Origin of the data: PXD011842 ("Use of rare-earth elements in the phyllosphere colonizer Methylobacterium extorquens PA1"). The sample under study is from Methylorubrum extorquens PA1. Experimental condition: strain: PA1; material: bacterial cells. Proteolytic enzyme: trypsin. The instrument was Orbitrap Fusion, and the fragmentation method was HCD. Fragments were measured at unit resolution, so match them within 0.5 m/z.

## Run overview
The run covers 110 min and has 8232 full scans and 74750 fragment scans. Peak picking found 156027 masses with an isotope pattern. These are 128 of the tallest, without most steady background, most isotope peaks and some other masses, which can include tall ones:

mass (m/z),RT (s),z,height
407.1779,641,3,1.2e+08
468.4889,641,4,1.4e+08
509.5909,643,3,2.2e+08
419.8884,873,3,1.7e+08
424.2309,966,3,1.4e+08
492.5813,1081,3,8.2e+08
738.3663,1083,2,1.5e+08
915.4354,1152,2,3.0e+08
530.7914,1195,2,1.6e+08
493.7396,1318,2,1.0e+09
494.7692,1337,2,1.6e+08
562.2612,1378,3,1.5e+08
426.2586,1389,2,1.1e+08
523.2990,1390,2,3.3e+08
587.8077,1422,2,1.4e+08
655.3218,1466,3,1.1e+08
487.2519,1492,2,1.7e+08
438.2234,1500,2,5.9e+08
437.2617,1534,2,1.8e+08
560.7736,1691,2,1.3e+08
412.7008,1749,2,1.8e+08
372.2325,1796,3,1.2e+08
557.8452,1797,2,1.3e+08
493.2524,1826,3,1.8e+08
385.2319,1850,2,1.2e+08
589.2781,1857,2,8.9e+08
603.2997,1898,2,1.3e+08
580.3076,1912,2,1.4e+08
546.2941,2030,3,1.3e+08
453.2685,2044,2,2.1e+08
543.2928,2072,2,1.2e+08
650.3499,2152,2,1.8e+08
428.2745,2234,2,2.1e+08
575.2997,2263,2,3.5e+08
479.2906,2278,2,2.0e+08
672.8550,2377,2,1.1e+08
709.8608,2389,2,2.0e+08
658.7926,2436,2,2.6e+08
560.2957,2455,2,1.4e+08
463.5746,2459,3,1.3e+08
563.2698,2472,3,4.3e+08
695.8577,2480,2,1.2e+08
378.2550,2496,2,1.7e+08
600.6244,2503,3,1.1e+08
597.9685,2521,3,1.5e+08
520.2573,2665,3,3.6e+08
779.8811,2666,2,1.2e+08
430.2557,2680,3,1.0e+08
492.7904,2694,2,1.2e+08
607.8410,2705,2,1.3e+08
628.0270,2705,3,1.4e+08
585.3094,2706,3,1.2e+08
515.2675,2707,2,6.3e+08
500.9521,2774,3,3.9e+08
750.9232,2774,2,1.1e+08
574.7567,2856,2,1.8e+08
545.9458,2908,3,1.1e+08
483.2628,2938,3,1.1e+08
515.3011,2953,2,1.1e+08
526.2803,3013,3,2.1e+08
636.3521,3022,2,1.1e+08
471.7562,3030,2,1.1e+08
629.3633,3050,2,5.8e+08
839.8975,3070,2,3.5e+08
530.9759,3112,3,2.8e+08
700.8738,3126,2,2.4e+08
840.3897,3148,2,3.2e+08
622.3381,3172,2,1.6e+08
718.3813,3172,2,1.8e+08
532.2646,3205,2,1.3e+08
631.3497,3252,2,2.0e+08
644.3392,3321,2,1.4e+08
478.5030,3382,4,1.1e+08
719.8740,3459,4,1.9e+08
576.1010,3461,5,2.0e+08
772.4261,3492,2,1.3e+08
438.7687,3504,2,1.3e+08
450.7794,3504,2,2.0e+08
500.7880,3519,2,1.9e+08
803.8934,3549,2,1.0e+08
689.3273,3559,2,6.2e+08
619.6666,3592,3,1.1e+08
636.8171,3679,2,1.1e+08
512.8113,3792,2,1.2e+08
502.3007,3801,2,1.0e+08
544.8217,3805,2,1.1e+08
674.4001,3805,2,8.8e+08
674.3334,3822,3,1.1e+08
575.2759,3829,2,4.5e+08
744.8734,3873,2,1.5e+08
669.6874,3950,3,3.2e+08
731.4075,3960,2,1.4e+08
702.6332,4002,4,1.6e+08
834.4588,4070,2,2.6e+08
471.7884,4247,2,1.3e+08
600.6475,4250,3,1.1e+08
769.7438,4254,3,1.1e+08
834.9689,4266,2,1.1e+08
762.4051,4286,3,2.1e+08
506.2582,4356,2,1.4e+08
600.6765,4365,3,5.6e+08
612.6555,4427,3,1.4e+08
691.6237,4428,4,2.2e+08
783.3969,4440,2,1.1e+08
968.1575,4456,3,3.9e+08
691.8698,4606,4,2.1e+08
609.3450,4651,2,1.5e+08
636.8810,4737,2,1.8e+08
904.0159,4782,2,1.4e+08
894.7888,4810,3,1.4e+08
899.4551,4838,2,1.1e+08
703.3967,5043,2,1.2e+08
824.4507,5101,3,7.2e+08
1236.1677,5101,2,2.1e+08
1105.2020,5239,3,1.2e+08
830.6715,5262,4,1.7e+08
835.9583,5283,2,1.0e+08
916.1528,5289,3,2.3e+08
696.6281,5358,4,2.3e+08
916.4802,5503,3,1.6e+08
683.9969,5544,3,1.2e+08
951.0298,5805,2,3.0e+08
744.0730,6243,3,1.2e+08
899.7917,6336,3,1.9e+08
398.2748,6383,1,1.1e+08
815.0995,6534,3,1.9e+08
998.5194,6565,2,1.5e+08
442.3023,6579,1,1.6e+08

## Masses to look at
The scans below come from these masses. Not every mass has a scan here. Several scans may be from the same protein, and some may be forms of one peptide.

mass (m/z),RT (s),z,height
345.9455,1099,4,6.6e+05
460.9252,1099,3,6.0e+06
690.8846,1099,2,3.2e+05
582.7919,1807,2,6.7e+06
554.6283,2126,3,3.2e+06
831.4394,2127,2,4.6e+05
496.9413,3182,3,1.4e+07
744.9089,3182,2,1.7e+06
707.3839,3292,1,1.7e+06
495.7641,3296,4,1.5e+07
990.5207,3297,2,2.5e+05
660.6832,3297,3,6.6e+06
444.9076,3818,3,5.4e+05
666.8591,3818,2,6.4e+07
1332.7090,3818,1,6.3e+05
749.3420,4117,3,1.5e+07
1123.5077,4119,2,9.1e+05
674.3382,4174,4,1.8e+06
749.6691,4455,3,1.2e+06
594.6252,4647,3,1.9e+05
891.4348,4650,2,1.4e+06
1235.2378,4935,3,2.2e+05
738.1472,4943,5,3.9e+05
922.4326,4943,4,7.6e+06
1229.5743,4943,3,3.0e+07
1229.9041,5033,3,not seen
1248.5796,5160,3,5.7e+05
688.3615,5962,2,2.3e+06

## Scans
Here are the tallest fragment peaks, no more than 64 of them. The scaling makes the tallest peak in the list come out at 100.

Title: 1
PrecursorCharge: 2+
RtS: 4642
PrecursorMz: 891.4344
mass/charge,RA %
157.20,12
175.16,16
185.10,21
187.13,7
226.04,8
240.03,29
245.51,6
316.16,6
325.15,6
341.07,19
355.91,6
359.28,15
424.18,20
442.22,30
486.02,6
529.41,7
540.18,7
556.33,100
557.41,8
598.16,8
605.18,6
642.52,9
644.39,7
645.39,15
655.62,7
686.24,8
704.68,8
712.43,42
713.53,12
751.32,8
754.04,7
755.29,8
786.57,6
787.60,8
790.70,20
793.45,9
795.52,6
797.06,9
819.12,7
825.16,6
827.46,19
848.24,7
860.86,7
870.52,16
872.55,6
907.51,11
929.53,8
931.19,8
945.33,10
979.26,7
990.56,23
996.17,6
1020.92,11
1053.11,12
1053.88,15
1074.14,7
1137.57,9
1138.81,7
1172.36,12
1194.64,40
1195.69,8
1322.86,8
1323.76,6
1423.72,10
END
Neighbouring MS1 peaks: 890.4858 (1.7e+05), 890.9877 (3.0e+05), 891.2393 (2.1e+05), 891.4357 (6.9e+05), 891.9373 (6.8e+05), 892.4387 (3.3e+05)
Interpretation: [Carbamyl]-TLTTQGFYDGVPFHR
Match probability: 0.90
Protein: Peptidyl-prolyl cis-trans isomerase (ppiB, A0A1S1P3R2, Methylorubrum extorquens)
Marked peaks: 175.16 -> y1, 556.33 -> y4, 712.43 -> y6, 827.46 -> y7, 990.56 -> y8, 1137.57 -> y9, 1194.64 -> y10, 1322.86 -> y11, 1423.72 -> y12, 359.28 -> b3, 645.39 -> b6, 157.20 -> y1-H2O, 754.04 -> y13-H2O^2, 240.03 -> b2-H2O, 442.22 -> b4-H2O, 557.41 -> y4 iso1, 713.53 -> y6 iso1, 1195.69 -> y10 iso1

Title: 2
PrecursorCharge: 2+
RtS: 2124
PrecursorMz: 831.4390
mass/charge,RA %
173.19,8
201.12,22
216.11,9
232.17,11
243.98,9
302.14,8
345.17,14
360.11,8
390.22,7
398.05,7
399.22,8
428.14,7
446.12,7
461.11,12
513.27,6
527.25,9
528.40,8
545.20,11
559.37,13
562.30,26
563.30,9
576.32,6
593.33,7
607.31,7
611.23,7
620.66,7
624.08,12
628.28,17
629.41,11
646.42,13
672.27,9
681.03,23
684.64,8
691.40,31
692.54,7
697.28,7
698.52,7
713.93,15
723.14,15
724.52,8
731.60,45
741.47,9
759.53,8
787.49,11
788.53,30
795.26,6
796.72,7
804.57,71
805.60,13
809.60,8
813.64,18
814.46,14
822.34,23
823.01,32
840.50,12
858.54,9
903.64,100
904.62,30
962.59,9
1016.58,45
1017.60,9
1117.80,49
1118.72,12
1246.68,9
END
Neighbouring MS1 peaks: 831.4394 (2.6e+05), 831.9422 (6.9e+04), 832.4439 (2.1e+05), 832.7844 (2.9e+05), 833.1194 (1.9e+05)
Interpretation: AETNETIVLETTKGR
Match probability: 0.99
Protein: Peptidyl-prolyl cis-trans isomerase (ppiB, A0A1S1P3R2, Methylorubrum extorquens)
Marked peaks: 232.17 -> y2, 360.11 -> y3, 461.11 -> y4, 562.30 -> y5, 691.40 -> y6, 804.57 -> y7, 903.64 -> y8, 1016.58 -> y9, 1117.80 -> y10, 559.37 -> y10^2, 1246.68 -> y11, 624.08 -> y11^2, 681.03 -> y12^2, 731.60 -> y13^2, 201.12 -> b2, 302.14 -> b3, 545.20 -> b5, 646.42 -> b6, 759.53 -> b7, 858.54 -> b8, 398.05 -> b4-H2O, 399.22 -> b4-NH3, 527.25 -> b5-H2O, 628.28 -> b6-H2O, 741.47 -> b7-H2O, 840.50 -> b8-H2O, 173.19 -> a2, 822.34 -> precursor-H2O^2, 563.30 -> y5 iso1, 692.54 -> y6 iso1, 805.60 -> y7 iso1, 904.62 -> y8 iso1, 1017.60 -> y9 iso1, 1118.72 -> y10 iso1

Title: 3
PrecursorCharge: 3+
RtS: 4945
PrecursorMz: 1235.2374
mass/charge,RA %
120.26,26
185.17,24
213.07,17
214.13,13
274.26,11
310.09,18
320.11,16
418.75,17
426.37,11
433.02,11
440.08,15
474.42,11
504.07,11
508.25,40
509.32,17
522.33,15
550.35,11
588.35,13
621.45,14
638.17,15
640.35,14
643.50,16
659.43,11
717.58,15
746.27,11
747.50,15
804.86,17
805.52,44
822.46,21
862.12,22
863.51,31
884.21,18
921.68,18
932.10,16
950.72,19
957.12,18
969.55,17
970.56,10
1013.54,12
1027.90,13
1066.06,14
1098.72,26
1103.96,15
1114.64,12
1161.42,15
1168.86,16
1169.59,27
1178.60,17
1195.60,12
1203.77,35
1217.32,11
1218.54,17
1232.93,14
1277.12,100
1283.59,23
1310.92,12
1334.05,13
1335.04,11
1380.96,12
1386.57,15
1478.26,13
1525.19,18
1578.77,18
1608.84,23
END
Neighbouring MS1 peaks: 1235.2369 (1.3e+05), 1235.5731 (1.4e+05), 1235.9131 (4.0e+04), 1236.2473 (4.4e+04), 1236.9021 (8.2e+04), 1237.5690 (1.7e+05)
Interpretation: VIDGFM[Oxidation]AQTGDPTGTGSGGSELPDLNAEFNAEPHVR at M+1
Match probability: 0.65
Competing matches: something unlisted (0.35)
Protein: Peptidyl-prolyl cis-trans isomerase (ppiB, A0A1S1P3R2, Methylorubrum extorquens), if the peptide is right
Marked peaks: 274.26 -> y2, 508.25 -> y4, 822.46 -> y7, 969.55 -> y8, 1169.59 -> y10, 1283.59 -> y11, 1608.84 -> y14, 1098.72 -> y21^2, 1334.05 -> y26^2, 213.07 -> b2, 185.17 -> a2, 120.26 -> immonium F, 509.32 -> y4 iso1, 970.56 -> y8 iso1

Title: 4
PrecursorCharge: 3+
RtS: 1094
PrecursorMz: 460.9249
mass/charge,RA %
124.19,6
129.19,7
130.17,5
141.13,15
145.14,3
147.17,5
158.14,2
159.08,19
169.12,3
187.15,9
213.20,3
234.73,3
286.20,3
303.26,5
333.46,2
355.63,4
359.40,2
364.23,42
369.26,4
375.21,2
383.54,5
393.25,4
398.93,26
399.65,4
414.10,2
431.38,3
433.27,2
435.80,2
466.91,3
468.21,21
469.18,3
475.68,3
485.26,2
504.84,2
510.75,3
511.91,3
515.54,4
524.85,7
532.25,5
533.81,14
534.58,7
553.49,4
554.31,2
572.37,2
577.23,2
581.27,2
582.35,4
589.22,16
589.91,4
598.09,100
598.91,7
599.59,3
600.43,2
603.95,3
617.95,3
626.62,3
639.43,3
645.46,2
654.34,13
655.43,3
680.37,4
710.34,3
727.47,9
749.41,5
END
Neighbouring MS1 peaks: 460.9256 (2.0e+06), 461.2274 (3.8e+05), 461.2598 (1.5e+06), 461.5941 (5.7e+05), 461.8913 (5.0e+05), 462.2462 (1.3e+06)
Interpretation: GEPVRDPDRIVK
Match probability: 0.99
Protein: Peptidyl-prolyl cis-trans isomerase (ppiB, A0A1S1P3R2, Methylorubrum extorquens)
Marked peaks: 147.17 -> y1, 359.40 -> y3, 727.47 -> y6, 364.23 -> y6^2, 598.09 -> y10^2, 398.93 -> y10^3, 187.15 -> b2, 654.34 -> b6, 129.19 -> y1-H2O, 169.12 -> b2-H2O, 159.08 -> a2, 589.22 -> y10-H2O^2 or y10-NH3^2, 655.43 -> b6 iso1

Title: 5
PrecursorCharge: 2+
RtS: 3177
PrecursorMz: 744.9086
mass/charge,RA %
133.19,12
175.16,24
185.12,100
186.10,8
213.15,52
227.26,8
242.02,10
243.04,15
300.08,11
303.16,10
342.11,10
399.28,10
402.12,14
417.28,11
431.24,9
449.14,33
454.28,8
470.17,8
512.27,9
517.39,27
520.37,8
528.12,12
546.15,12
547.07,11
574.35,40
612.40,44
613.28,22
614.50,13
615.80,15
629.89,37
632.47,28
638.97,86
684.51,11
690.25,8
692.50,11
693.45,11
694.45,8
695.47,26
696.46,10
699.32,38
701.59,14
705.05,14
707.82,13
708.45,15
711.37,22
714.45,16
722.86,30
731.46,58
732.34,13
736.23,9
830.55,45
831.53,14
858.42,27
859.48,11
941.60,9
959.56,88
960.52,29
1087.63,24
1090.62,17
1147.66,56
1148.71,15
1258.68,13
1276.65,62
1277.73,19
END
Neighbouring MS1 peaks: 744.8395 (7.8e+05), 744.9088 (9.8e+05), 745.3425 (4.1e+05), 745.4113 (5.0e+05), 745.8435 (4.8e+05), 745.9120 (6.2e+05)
Interpretation: VIEGMEVVDTIKR
Match probability: 0.99
Protein: Peptidyl-prolyl cis-trans isomerase (ppiB, A0A1S1P3R2, Methylorubrum extorquens)
Marked peaks: 175.16 -> y1, 303.16 -> y2, 517.39 -> y4, 632.47 -> y5, 731.46 -> y6, 830.55 -> y7, 959.56 -> y8, 1090.62 -> y9, 1147.66 -> y10, 574.35 -> y10^2, 1276.65 -> y11, 638.97 -> y11^2, 695.47 -> y12^2, 213.15 -> b2, 342.11 -> b3, 399.28 -> b4, 714.45 -> y6-NH3, 941.60 -> y8-H2O, 1258.68 -> y11-H2O, 629.89 -> y11-H2O^2, 512.27 -> b5-H2O, 185.12 -> a2, 736.23 -> precursor-H2O^2, 732.34 -> y6 iso1, 831.53 -> y7 iso1, 960.52 -> y8 iso1, 1148.71 -> y10 iso1, 1277.73 -> y11 iso1

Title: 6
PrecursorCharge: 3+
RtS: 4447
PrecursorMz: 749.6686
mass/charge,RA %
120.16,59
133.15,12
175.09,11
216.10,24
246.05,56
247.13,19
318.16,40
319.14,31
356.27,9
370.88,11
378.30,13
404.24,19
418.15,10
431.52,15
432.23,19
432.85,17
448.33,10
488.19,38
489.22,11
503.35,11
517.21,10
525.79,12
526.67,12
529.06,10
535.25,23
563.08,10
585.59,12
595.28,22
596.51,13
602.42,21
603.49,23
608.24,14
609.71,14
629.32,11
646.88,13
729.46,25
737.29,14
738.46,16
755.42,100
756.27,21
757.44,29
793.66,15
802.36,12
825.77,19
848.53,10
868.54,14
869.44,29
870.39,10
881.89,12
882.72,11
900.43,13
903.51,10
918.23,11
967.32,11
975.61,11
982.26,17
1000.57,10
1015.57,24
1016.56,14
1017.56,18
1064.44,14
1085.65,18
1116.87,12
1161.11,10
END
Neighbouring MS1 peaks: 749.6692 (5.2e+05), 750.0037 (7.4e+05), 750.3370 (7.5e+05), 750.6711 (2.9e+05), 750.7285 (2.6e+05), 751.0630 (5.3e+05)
Interpretation: TNFPHSAN[Deamidated]SQFFIC[Carbamidomethyl]FSDAR
Match probability: 0.60
Competing matches: TN[Deamidated]FPHSANSQFFIC[Carbamidomethyl]FSDAR (0.15); TNFPHSANSQ[Deamidated]FFIC[Carbamidomethyl]FSDAR (0.15)
Same sequence; the site is what is uncertain.
Protein: Peptidyl-prolyl cis-trans isomerase (ppiB, A0A1S1P3R2, Methylorubrum extorquens)
Marked peaks (best match): 175.09 -> y1, 246.05 -> y2, 448.33 -> y4, 595.28 -> y5, 868.54 -> y7, 1015.57 -> y8, 629.32 -> y16^3, 216.10 -> b2, 1085.65 -> b10, 900.43 -> b15^2, 378.30 -> b7^2 or y6^2, 755.42 -> y6 or b7, 120.16 -> immonium F

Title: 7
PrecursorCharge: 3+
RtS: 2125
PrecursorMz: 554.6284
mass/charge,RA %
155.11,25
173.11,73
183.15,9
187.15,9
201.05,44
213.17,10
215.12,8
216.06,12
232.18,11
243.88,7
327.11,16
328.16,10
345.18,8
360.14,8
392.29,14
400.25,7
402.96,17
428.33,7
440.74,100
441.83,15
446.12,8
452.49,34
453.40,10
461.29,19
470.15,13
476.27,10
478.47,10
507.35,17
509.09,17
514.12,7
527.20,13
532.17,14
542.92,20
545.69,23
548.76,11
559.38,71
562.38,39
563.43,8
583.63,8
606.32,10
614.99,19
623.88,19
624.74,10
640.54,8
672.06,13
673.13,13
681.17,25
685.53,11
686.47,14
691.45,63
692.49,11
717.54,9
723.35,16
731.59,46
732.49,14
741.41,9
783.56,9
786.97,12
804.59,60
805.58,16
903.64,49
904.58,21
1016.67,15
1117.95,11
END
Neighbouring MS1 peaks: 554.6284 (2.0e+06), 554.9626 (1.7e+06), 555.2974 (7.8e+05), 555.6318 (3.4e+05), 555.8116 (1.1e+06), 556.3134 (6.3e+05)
Same neutral mass as scan 2, in a different charge state and at about the same time. The peaks in common include scan 2's y6, y7, y8, y9, y10^2, y11^2, y12^2 and y13^2.
Interpretation: AETNETIVLETTKGR
Match probability: 0.99
Protein: Peptidyl-prolyl cis-trans isomerase (ppiB, A0A1S1P3R2, Methylorubrum extorquens)
Marked peaks: 232.18 -> y2, 360.14 -> y3, 461.29 -> y4, 562.38 -> y5, 691.45 -> y6, 804.59 -> y7, 402.96 -> y7^2, 903.64 -> y8, 452.49 -> y8^2, 1016.67 -> y9, 509.09 -> y9^2, 559.38 -> y10^2, 623.88 -> y11^2, 681.17 -> y12^2, 731.59 -> y13^2, 201.05 -> b2, 215.12 -> y2-NH3, 183.15 -> b2-H2O, 527.20 -> b5-H2O, 741.41 -> b7-H2O, 173.11 -> a2, 548.76 -> precursor-H2O^3, 563.43 -> y5 iso1, 692.49 -> y6 iso1, 805.58 -> y7 iso1, 904.58 -> y8 iso1

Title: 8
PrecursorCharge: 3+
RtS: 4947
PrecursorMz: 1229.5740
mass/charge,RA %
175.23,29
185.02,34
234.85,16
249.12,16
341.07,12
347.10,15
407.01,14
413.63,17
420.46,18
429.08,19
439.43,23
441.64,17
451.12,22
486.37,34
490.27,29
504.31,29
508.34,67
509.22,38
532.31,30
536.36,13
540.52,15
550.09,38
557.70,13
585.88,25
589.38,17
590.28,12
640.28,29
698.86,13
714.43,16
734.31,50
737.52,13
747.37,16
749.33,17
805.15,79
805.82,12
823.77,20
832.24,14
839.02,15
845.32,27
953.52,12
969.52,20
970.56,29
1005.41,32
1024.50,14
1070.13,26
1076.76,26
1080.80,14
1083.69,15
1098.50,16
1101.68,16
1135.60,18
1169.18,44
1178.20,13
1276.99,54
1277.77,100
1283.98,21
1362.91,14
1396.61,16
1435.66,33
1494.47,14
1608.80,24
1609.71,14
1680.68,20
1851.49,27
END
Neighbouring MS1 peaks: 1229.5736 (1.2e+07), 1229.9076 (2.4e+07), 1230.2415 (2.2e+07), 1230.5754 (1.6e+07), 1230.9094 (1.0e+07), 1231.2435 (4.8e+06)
Interpretation: VIDGFMAQTGDPTGTGSGGSELPDLNAEFNAEPHVR
Match probability: 0.90
Protein: Peptidyl-prolyl cis-trans isomerase (ppiB, A0A1S1P3R2, Methylorubrum extorquens)
Marked peaks: 175.23 -> y1, 508.34 -> y4, 969.52 -> y8, 550.09 -> y9^2, 1396.61 -> y12, 698.86 -> y12^2, 1608.80 -> y14, 805.15 -> y14^2, 1070.13 -> y20^2, 1276.99 -> y25^2, 1362.91 -> y27^2, 1101.68 -> y32^3, 1680.68 -> y33^2, 532.31 -> b5, 734.31 -> b7, 1135.60 -> b11, 490.27 -> y4-H2O, 845.32 -> b8-NH3, 504.31 -> a5, 1098.50 -> y9 or y21^2, 1609.71 -> y14 iso1

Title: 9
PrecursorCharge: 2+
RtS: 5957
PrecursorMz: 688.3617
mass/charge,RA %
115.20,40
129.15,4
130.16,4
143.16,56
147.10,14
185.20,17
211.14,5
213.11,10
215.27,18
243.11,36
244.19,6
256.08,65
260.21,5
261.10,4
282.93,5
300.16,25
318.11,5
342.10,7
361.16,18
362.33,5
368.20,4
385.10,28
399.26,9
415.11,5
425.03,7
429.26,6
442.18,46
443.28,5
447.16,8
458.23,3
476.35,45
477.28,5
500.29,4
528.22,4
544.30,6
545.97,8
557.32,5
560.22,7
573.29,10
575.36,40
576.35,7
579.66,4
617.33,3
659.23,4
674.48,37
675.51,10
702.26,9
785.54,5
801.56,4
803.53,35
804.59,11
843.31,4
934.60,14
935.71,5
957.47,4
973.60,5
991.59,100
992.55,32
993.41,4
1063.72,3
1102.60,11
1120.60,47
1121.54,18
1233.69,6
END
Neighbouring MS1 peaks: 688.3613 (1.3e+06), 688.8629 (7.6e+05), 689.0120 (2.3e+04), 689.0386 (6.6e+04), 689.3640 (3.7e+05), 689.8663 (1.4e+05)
Interpretation: [Carbamyl]-VIEGMEVVDTIK
Match probability: 0.90
Protein: Peptidyl-prolyl cis-trans isomerase (ppiB, A0A1S1P3R2, Methylorubrum extorquens)
Marked peaks: 147.10 -> y1, 260.21 -> y2, 361.16 -> y3, 476.35 -> y4, 575.36 -> y5, 674.48 -> y6, 803.53 -> y7, 934.60 -> y8, 991.59 -> y9, 1120.60 -> y10, 1233.69 -> y11, 617.33 -> y11^2, 143.16 -> b1, 256.08 -> b2, 385.10 -> b3, 442.18 -> b4, 573.29 -> b5, 702.26 -> b6, 801.56 -> b7, 129.15 -> y1-H2O, 130.16 -> y1-NH3, 458.23 -> y4-H2O, 557.32 -> y5-H2O, 785.54 -> y7-H2O, 973.60 -> y9-H2O, 1102.60 -> y10-H2O, 368.20 -> b3-NH3, 115.20 -> a1, 362.33 -> y3 iso1, 443.28 -> b4 iso1, 477.28 -> y4 iso1, 576.35 -> y5 iso1, 675.51 -> y6 iso1, 804.59 -> y7 iso1, 935.71 -> y8 iso1, 992.55 -> y9 iso1, 1121.54 -> y10 iso1

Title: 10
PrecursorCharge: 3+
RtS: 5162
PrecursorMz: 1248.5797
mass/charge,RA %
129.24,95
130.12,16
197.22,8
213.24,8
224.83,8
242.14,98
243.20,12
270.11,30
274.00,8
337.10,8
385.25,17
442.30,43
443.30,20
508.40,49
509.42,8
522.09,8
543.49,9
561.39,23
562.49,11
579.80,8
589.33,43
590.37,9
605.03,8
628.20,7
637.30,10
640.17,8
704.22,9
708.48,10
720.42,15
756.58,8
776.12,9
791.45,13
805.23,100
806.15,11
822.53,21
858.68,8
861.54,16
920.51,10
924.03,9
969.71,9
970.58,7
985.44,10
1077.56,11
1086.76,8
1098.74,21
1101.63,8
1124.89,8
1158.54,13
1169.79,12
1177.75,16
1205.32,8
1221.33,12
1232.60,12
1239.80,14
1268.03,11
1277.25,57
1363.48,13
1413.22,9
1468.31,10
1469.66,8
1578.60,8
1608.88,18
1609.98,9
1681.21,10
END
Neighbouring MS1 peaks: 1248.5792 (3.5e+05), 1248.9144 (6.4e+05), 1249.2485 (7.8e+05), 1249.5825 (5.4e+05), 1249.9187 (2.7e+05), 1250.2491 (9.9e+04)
Compared with scan 8, this peptide measures about 57.02 Da heavier. The peaks in common include scan 8's y4, y14, y14^2 and y32^3. Moved by the same mass: that scan's b5 to 589.33, b7 to 791.45.
Interpretation: [Carbamidomethyl]-VIDGFMAQTGDPTGTGSGGSELPDLNAEFNAEPHVR
Match probability: 0.75
Competing matches: something unlisted (0.25)
Protein: Peptidyl-prolyl cis-trans isomerase (ppiB, A0A1S1P3R2, Methylorubrum extorquens), if the peptide is right
Marked peaks: 508.40 -> y4, 637.30 -> y5, 708.48 -> y6, 822.53 -> y7, 1169.79 -> y10, 756.58 -> y13^2, 1608.88 -> y14, 805.23 -> y14^2, 861.54 -> y15^2, 1177.75 -> y23^2, 1413.22 -> y28^2, 985.44 -> y29^3, 1578.60 -> y31^2, 1101.63 -> y32^3, 270.11 -> b2, 385.25 -> b3, 442.30 -> b4, 589.33 -> b5, 720.42 -> b6, 791.45 -> b7, 1077.56 -> b10, 1468.31 -> y29-H2O^2, 129.24 -> a1, 242.14 -> a2, 561.39 -> a5, 969.71 -> y8 or y17^2, 1098.74 -> y21^2 or y9, 509.42 -> y4 iso1, 590.37 -> b5 iso1, 1609.98 -> y14 iso1

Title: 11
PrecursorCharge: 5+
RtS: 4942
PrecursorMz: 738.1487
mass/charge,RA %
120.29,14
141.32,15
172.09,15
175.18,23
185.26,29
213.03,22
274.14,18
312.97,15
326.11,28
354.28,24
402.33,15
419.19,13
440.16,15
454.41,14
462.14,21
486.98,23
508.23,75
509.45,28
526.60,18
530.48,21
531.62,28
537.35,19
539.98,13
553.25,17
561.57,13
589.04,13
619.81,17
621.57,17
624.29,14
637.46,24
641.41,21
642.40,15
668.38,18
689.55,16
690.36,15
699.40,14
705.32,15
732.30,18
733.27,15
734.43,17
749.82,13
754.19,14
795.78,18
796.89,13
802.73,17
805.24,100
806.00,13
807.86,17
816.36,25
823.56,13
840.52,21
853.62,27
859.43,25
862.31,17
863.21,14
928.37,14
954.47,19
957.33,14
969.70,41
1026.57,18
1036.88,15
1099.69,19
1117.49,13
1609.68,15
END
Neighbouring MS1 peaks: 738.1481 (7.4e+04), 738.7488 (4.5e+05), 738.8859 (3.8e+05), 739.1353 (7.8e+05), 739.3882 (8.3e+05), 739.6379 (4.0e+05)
The same neutral mass as scan 8, in a different charge state and at about the same time. Shared peaks include that scan's b7, y1, y4 and y14^2.
Interpretation: VIDGFMAQTGDPTGTGSGGSELPDLNAEFNAEPHVR
Match probability: 0.90
Protein: Peptidyl-prolyl cis-trans isomerase (ppiB, A0A1S1P3R2, Methylorubrum extorquens)
Marked peaks: 175.18 -> y1, 274.14 -> y2, 508.23 -> y4, 637.46 -> y5, 805.24 -> y14^2, 1026.57 -> y19^2, 213.03 -> b2, 734.43 -> b7, 862.31 -> b8, 1117.49 -> b11-H2O, 185.26 -> a2, 969.70 -> y8 or y17^2, 120.29 -> immonium F

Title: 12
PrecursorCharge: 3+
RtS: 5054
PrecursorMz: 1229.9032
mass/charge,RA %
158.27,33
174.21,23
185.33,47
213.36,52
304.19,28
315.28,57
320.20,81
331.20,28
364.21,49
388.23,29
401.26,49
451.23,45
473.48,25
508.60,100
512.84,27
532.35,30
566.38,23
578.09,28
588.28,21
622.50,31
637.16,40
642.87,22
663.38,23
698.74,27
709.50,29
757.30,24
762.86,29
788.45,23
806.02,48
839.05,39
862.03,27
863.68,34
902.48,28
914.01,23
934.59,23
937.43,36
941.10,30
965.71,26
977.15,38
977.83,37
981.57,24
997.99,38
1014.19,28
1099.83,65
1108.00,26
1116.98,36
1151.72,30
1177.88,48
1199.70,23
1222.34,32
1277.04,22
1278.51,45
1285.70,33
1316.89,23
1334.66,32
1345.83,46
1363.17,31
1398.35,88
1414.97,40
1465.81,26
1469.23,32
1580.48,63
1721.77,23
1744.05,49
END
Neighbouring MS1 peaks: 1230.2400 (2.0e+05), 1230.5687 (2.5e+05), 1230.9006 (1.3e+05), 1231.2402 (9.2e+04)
Interpretation: VIDGFMAQTGDPTGTGSGGSELPDLNAEFN[Deamidated]AEPHVR
Match probability: 0.30
Competing matches: VIDGFMAQTGDPTGTGSGGSELPDLN[Deamidated]AEFNAEPHVR (0.15); something unlisted (0.55)
Same sequence; the site is what is uncertain.
Protein: Peptidyl-prolyl cis-trans isomerase (ppiB, A0A1S1P3R2, Methylorubrum extorquens), if the peptide is right
Marked peaks (best match): 508.60 -> y4, 1099.83 -> y9, 642.87 -> y11^2, 757.30 -> y13^2, 862.03 -> y15^2, 1334.66 -> y26^2, 1363.17 -> y27^2, 213.36 -> b2, 532.35 -> b5, 663.38 -> b6, 1316.89 -> b13-NH3, 185.33 -> a2

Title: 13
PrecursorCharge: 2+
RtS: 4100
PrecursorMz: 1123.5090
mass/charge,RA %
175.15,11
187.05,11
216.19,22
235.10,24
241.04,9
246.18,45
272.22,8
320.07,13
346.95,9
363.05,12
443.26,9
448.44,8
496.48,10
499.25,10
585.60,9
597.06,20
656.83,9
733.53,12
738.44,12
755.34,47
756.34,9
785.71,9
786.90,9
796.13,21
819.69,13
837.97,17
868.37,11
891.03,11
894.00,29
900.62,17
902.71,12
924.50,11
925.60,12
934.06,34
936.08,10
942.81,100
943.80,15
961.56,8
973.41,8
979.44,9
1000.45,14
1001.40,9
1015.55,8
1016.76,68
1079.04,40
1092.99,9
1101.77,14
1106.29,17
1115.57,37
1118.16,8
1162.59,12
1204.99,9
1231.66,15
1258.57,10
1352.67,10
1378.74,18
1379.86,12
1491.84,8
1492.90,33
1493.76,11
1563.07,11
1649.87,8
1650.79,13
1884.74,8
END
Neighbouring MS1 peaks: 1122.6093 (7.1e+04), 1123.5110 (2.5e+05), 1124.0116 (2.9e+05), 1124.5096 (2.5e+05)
Interpretation: TNFPHSANSQFFIC[Carbamidomethyl]FSDAR
Match probability: 0.99
Protein: Peptidyl-prolyl cis-trans isomerase (ppiB, A0A1S1P3R2, Methylorubrum extorquens)
Marked peaks: 175.15 -> y1, 246.18 -> y2, 868.37 -> y7, 1015.55 -> y8, 1162.59 -> y9, 1649.87 -> y14, 894.00 -> y15^2, 942.81 -> y16^2, 216.19 -> b2, 363.05 -> b3, 1231.66 -> b11, 1378.74 -> b12, 443.26 -> b4-NH3, 738.44 -> b7-NH3, 755.34 -> y6 or b7, 1491.84 -> b13 or y12, 1379.86 -> b12 iso1

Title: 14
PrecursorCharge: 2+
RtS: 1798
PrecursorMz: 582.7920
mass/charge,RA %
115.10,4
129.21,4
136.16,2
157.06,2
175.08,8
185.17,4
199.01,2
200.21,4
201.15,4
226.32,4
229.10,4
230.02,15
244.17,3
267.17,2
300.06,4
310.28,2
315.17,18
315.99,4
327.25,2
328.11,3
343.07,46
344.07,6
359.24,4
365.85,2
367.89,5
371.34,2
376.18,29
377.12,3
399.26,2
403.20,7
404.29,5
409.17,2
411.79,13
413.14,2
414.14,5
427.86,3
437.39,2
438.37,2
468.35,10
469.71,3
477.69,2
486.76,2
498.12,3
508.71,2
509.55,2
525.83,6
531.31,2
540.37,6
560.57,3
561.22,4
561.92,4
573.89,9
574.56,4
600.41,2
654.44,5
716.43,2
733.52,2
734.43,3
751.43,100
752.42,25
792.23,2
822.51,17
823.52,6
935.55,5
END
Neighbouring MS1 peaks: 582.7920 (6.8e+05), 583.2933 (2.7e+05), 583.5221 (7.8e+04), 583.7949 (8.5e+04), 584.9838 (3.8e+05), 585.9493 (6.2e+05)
Interpretation: [Carbamyl]-ADLAPNHVER
Match probability: 0.90
Protein: Peptidyl-prolyl cis-trans isomerase (ppiB, A0A1S1P3R2, Methylorubrum extorquens)
Marked peaks: 175.08 -> y1, 403.20 -> y3, 540.37 -> y4, 654.44 -> y5, 751.43 -> y6, 376.18 -> y6^2, 822.51 -> y7, 411.79 -> y7^2, 935.55 -> y8, 468.35 -> y8^2, 115.10 -> b1, 230.02 -> b2, 343.07 -> b3, 414.14 -> b4, 157.06 -> y1-H2O, 315.17 -> a3, 573.89 -> precursor-H2O^2, 752.42 -> y6 iso1, 823.52 -> y7 iso1

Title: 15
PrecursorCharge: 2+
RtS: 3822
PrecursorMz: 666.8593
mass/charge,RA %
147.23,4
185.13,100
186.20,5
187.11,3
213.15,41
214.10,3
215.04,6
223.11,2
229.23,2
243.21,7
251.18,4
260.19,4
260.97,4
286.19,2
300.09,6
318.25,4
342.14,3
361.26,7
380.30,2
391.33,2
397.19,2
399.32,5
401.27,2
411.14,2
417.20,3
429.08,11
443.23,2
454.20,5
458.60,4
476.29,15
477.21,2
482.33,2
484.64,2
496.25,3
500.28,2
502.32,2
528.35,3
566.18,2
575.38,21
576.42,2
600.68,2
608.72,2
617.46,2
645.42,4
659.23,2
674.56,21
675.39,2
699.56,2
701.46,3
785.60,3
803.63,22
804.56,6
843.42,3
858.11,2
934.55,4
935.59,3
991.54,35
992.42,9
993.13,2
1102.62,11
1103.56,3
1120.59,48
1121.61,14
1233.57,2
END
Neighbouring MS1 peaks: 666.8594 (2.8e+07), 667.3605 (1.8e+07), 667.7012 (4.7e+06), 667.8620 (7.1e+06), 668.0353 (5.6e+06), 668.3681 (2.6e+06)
Compared with scan 9, this peptide measures about 43.00 Da lighter. Recurring here: scan 9's y4, y5, y6, y7, y8, y9, y10 and y11^2. Shifted by that mass: scan 9's b2 to 213.15, b3 to 342.14, b4 to 399.32, b6 to 659.23.
Interpretation: VIEGMEVVDTIK
Match probability: 0.99
Protein: Peptidyl-prolyl cis-trans isomerase (ppiB, A0A1S1P3R2, Methylorubrum extorquens)
Marked peaks: 147.23 -> y1, 260.19 -> y2, 361.26 -> y3, 476.29 -> y4, 575.38 -> y5, 674.56 -> y6, 803.63 -> y7, 934.55 -> y8, 991.54 -> y9, 1120.59 -> y10, 617.46 -> y11^2, 213.15 -> b2, 342.14 -> b3, 399.32 -> b4, 659.23 -> b6, 243.21 -> y2-NH3, 785.60 -> y7-H2O, 1102.62 -> y10-H2O, 185.13 -> a2, 502.32 -> a5, 477.21 -> y4 iso1, 576.42 -> y5 iso1, 675.39 -> y6 iso1, 804.56 -> y7 iso1, 935.59 -> y8 iso1, 992.42 -> y9 iso1, 1121.61 -> y10 iso1

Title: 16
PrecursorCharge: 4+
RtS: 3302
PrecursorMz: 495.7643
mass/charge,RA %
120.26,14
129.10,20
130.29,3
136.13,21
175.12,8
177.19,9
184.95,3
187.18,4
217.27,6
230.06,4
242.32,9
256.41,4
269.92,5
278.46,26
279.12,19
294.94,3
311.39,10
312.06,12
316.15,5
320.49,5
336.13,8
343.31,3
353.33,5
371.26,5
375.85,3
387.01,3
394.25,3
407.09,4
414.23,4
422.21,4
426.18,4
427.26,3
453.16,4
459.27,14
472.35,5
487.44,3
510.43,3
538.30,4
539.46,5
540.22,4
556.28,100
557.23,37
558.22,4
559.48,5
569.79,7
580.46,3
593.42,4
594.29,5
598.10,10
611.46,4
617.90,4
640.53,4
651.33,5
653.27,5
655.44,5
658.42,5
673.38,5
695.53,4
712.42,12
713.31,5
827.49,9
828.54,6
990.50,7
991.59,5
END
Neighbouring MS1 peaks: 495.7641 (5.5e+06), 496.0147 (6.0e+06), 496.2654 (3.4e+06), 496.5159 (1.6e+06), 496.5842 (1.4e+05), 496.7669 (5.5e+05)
Compared with scan 1, this peptide measures about 198.17 Da heavier. Shared peaks include scan 1's y1, y4 and y7.
Interpretation: IKTLTTQGFYDGVPFHR
Match probability: 0.99
Protein: Peptidyl-prolyl cis-trans isomerase (ppiB, A0A1S1P3R2, Methylorubrum extorquens)
Marked peaks: 175.12 -> y1, 312.06 -> y2, 459.27 -> y3, 556.28 -> y4, 655.44 -> y5, 827.49 -> y7, 598.10 -> y10^2, 242.32 -> b2, 343.31 -> b3, 658.42 -> b6, 279.12 -> b5^2 or y4^2, 712.42 -> y6 or y12^2, 120.26 -> immonium F, 136.13 -> immonium Y, 557.23 -> y4 iso1, 828.54 -> y7 iso1

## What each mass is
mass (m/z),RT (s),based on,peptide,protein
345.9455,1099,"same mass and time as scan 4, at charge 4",GEPVRDPDRIVK,ppiB
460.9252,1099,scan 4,GEPVRDPDRIVK,ppiB
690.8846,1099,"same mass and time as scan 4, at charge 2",GEPVRDPDRIVK,ppiB
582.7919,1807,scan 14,[Carbamyl]-ADLAPNHVER,ppiB
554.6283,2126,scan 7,AETNETIVLETTKGR,ppiB
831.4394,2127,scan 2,AETNETIVLETTKGR,ppiB
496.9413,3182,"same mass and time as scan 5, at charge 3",VIEGMEVVDTIKR,ppiB
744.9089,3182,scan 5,VIEGMEVVDTIKR,ppiB
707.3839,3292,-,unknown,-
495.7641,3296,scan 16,IKTLTTQGFYDGVPFHR,ppiB
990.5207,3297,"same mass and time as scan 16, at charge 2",IKTLTTQGFYDGVPFHR,ppiB
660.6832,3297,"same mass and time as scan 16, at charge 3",IKTLTTQGFYDGVPFHR,ppiB
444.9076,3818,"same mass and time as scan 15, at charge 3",VIEGMEVVDTIK,ppiB
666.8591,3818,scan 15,VIEGMEVVDTIK,ppiB
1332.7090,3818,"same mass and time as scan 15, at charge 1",VIEGMEVVDTIK,ppiB
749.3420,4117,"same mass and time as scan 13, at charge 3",TNFPHSANSQFFIC[Carbamidomethyl]FSDAR,ppiB
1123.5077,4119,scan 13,TNFPHSANSQFFIC[Carbamidomethyl]FSDAR,ppiB
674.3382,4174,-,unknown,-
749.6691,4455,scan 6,TNFPHSAN[Deamidated]SQFFIC[Carbamidomethyl]FSDAR (site uncertain),ppiB
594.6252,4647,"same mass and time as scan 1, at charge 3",[Carbamyl]-TLTTQGFYDGVPFHR,ppiB
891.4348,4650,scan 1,[Carbamyl]-TLTTQGFYDGVPFHR,ppiB
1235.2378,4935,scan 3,VIDGFM[Oxidation]AQTGDPTGTGSGGSELPDLNAEFNAEPHVR at M+1 (uncertain),"ppiB, if the peptide is right"
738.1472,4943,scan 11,VIDGFMAQTGDPTGTGSGGSELPDLNAEFNAEPHVR,ppiB
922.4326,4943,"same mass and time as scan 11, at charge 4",VIDGFMAQTGDPTGTGSGGSELPDLNAEFNAEPHVR,ppiB
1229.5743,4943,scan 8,VIDGFMAQTGDPTGTGSGGSELPDLNAEFNAEPHVR,ppiB
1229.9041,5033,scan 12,VIDGFMAQTGDPTGTGSGGSELPDLNAEFN[Deamidated]AEPHVR (only a guess),"ppiB, if the peptide is right"
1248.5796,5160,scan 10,[Carbamidomethyl]-VIDGFMAQTGDPTGTGSGGSELPDLNAEFNAEPHVR (uncertain),"ppiB, if the peptide is right"
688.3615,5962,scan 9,[Carbamyl]-VIEGMEVVDTIK,ppiB

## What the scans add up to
- Scans 1, 2, 4, 5, 6, 7, 8, 9, 11, 13, 14, 15 and 16: 9 peptides of Peptidyl-prolyl cis-trans isomerase (ppiB, A0A1S1P3R2, Methylorubrum extorquens). These scans cover residues 2-16, 23-85, 93-111 and 123-147 of its 153 residues. Scans 3, 10 and 12 may belong here too.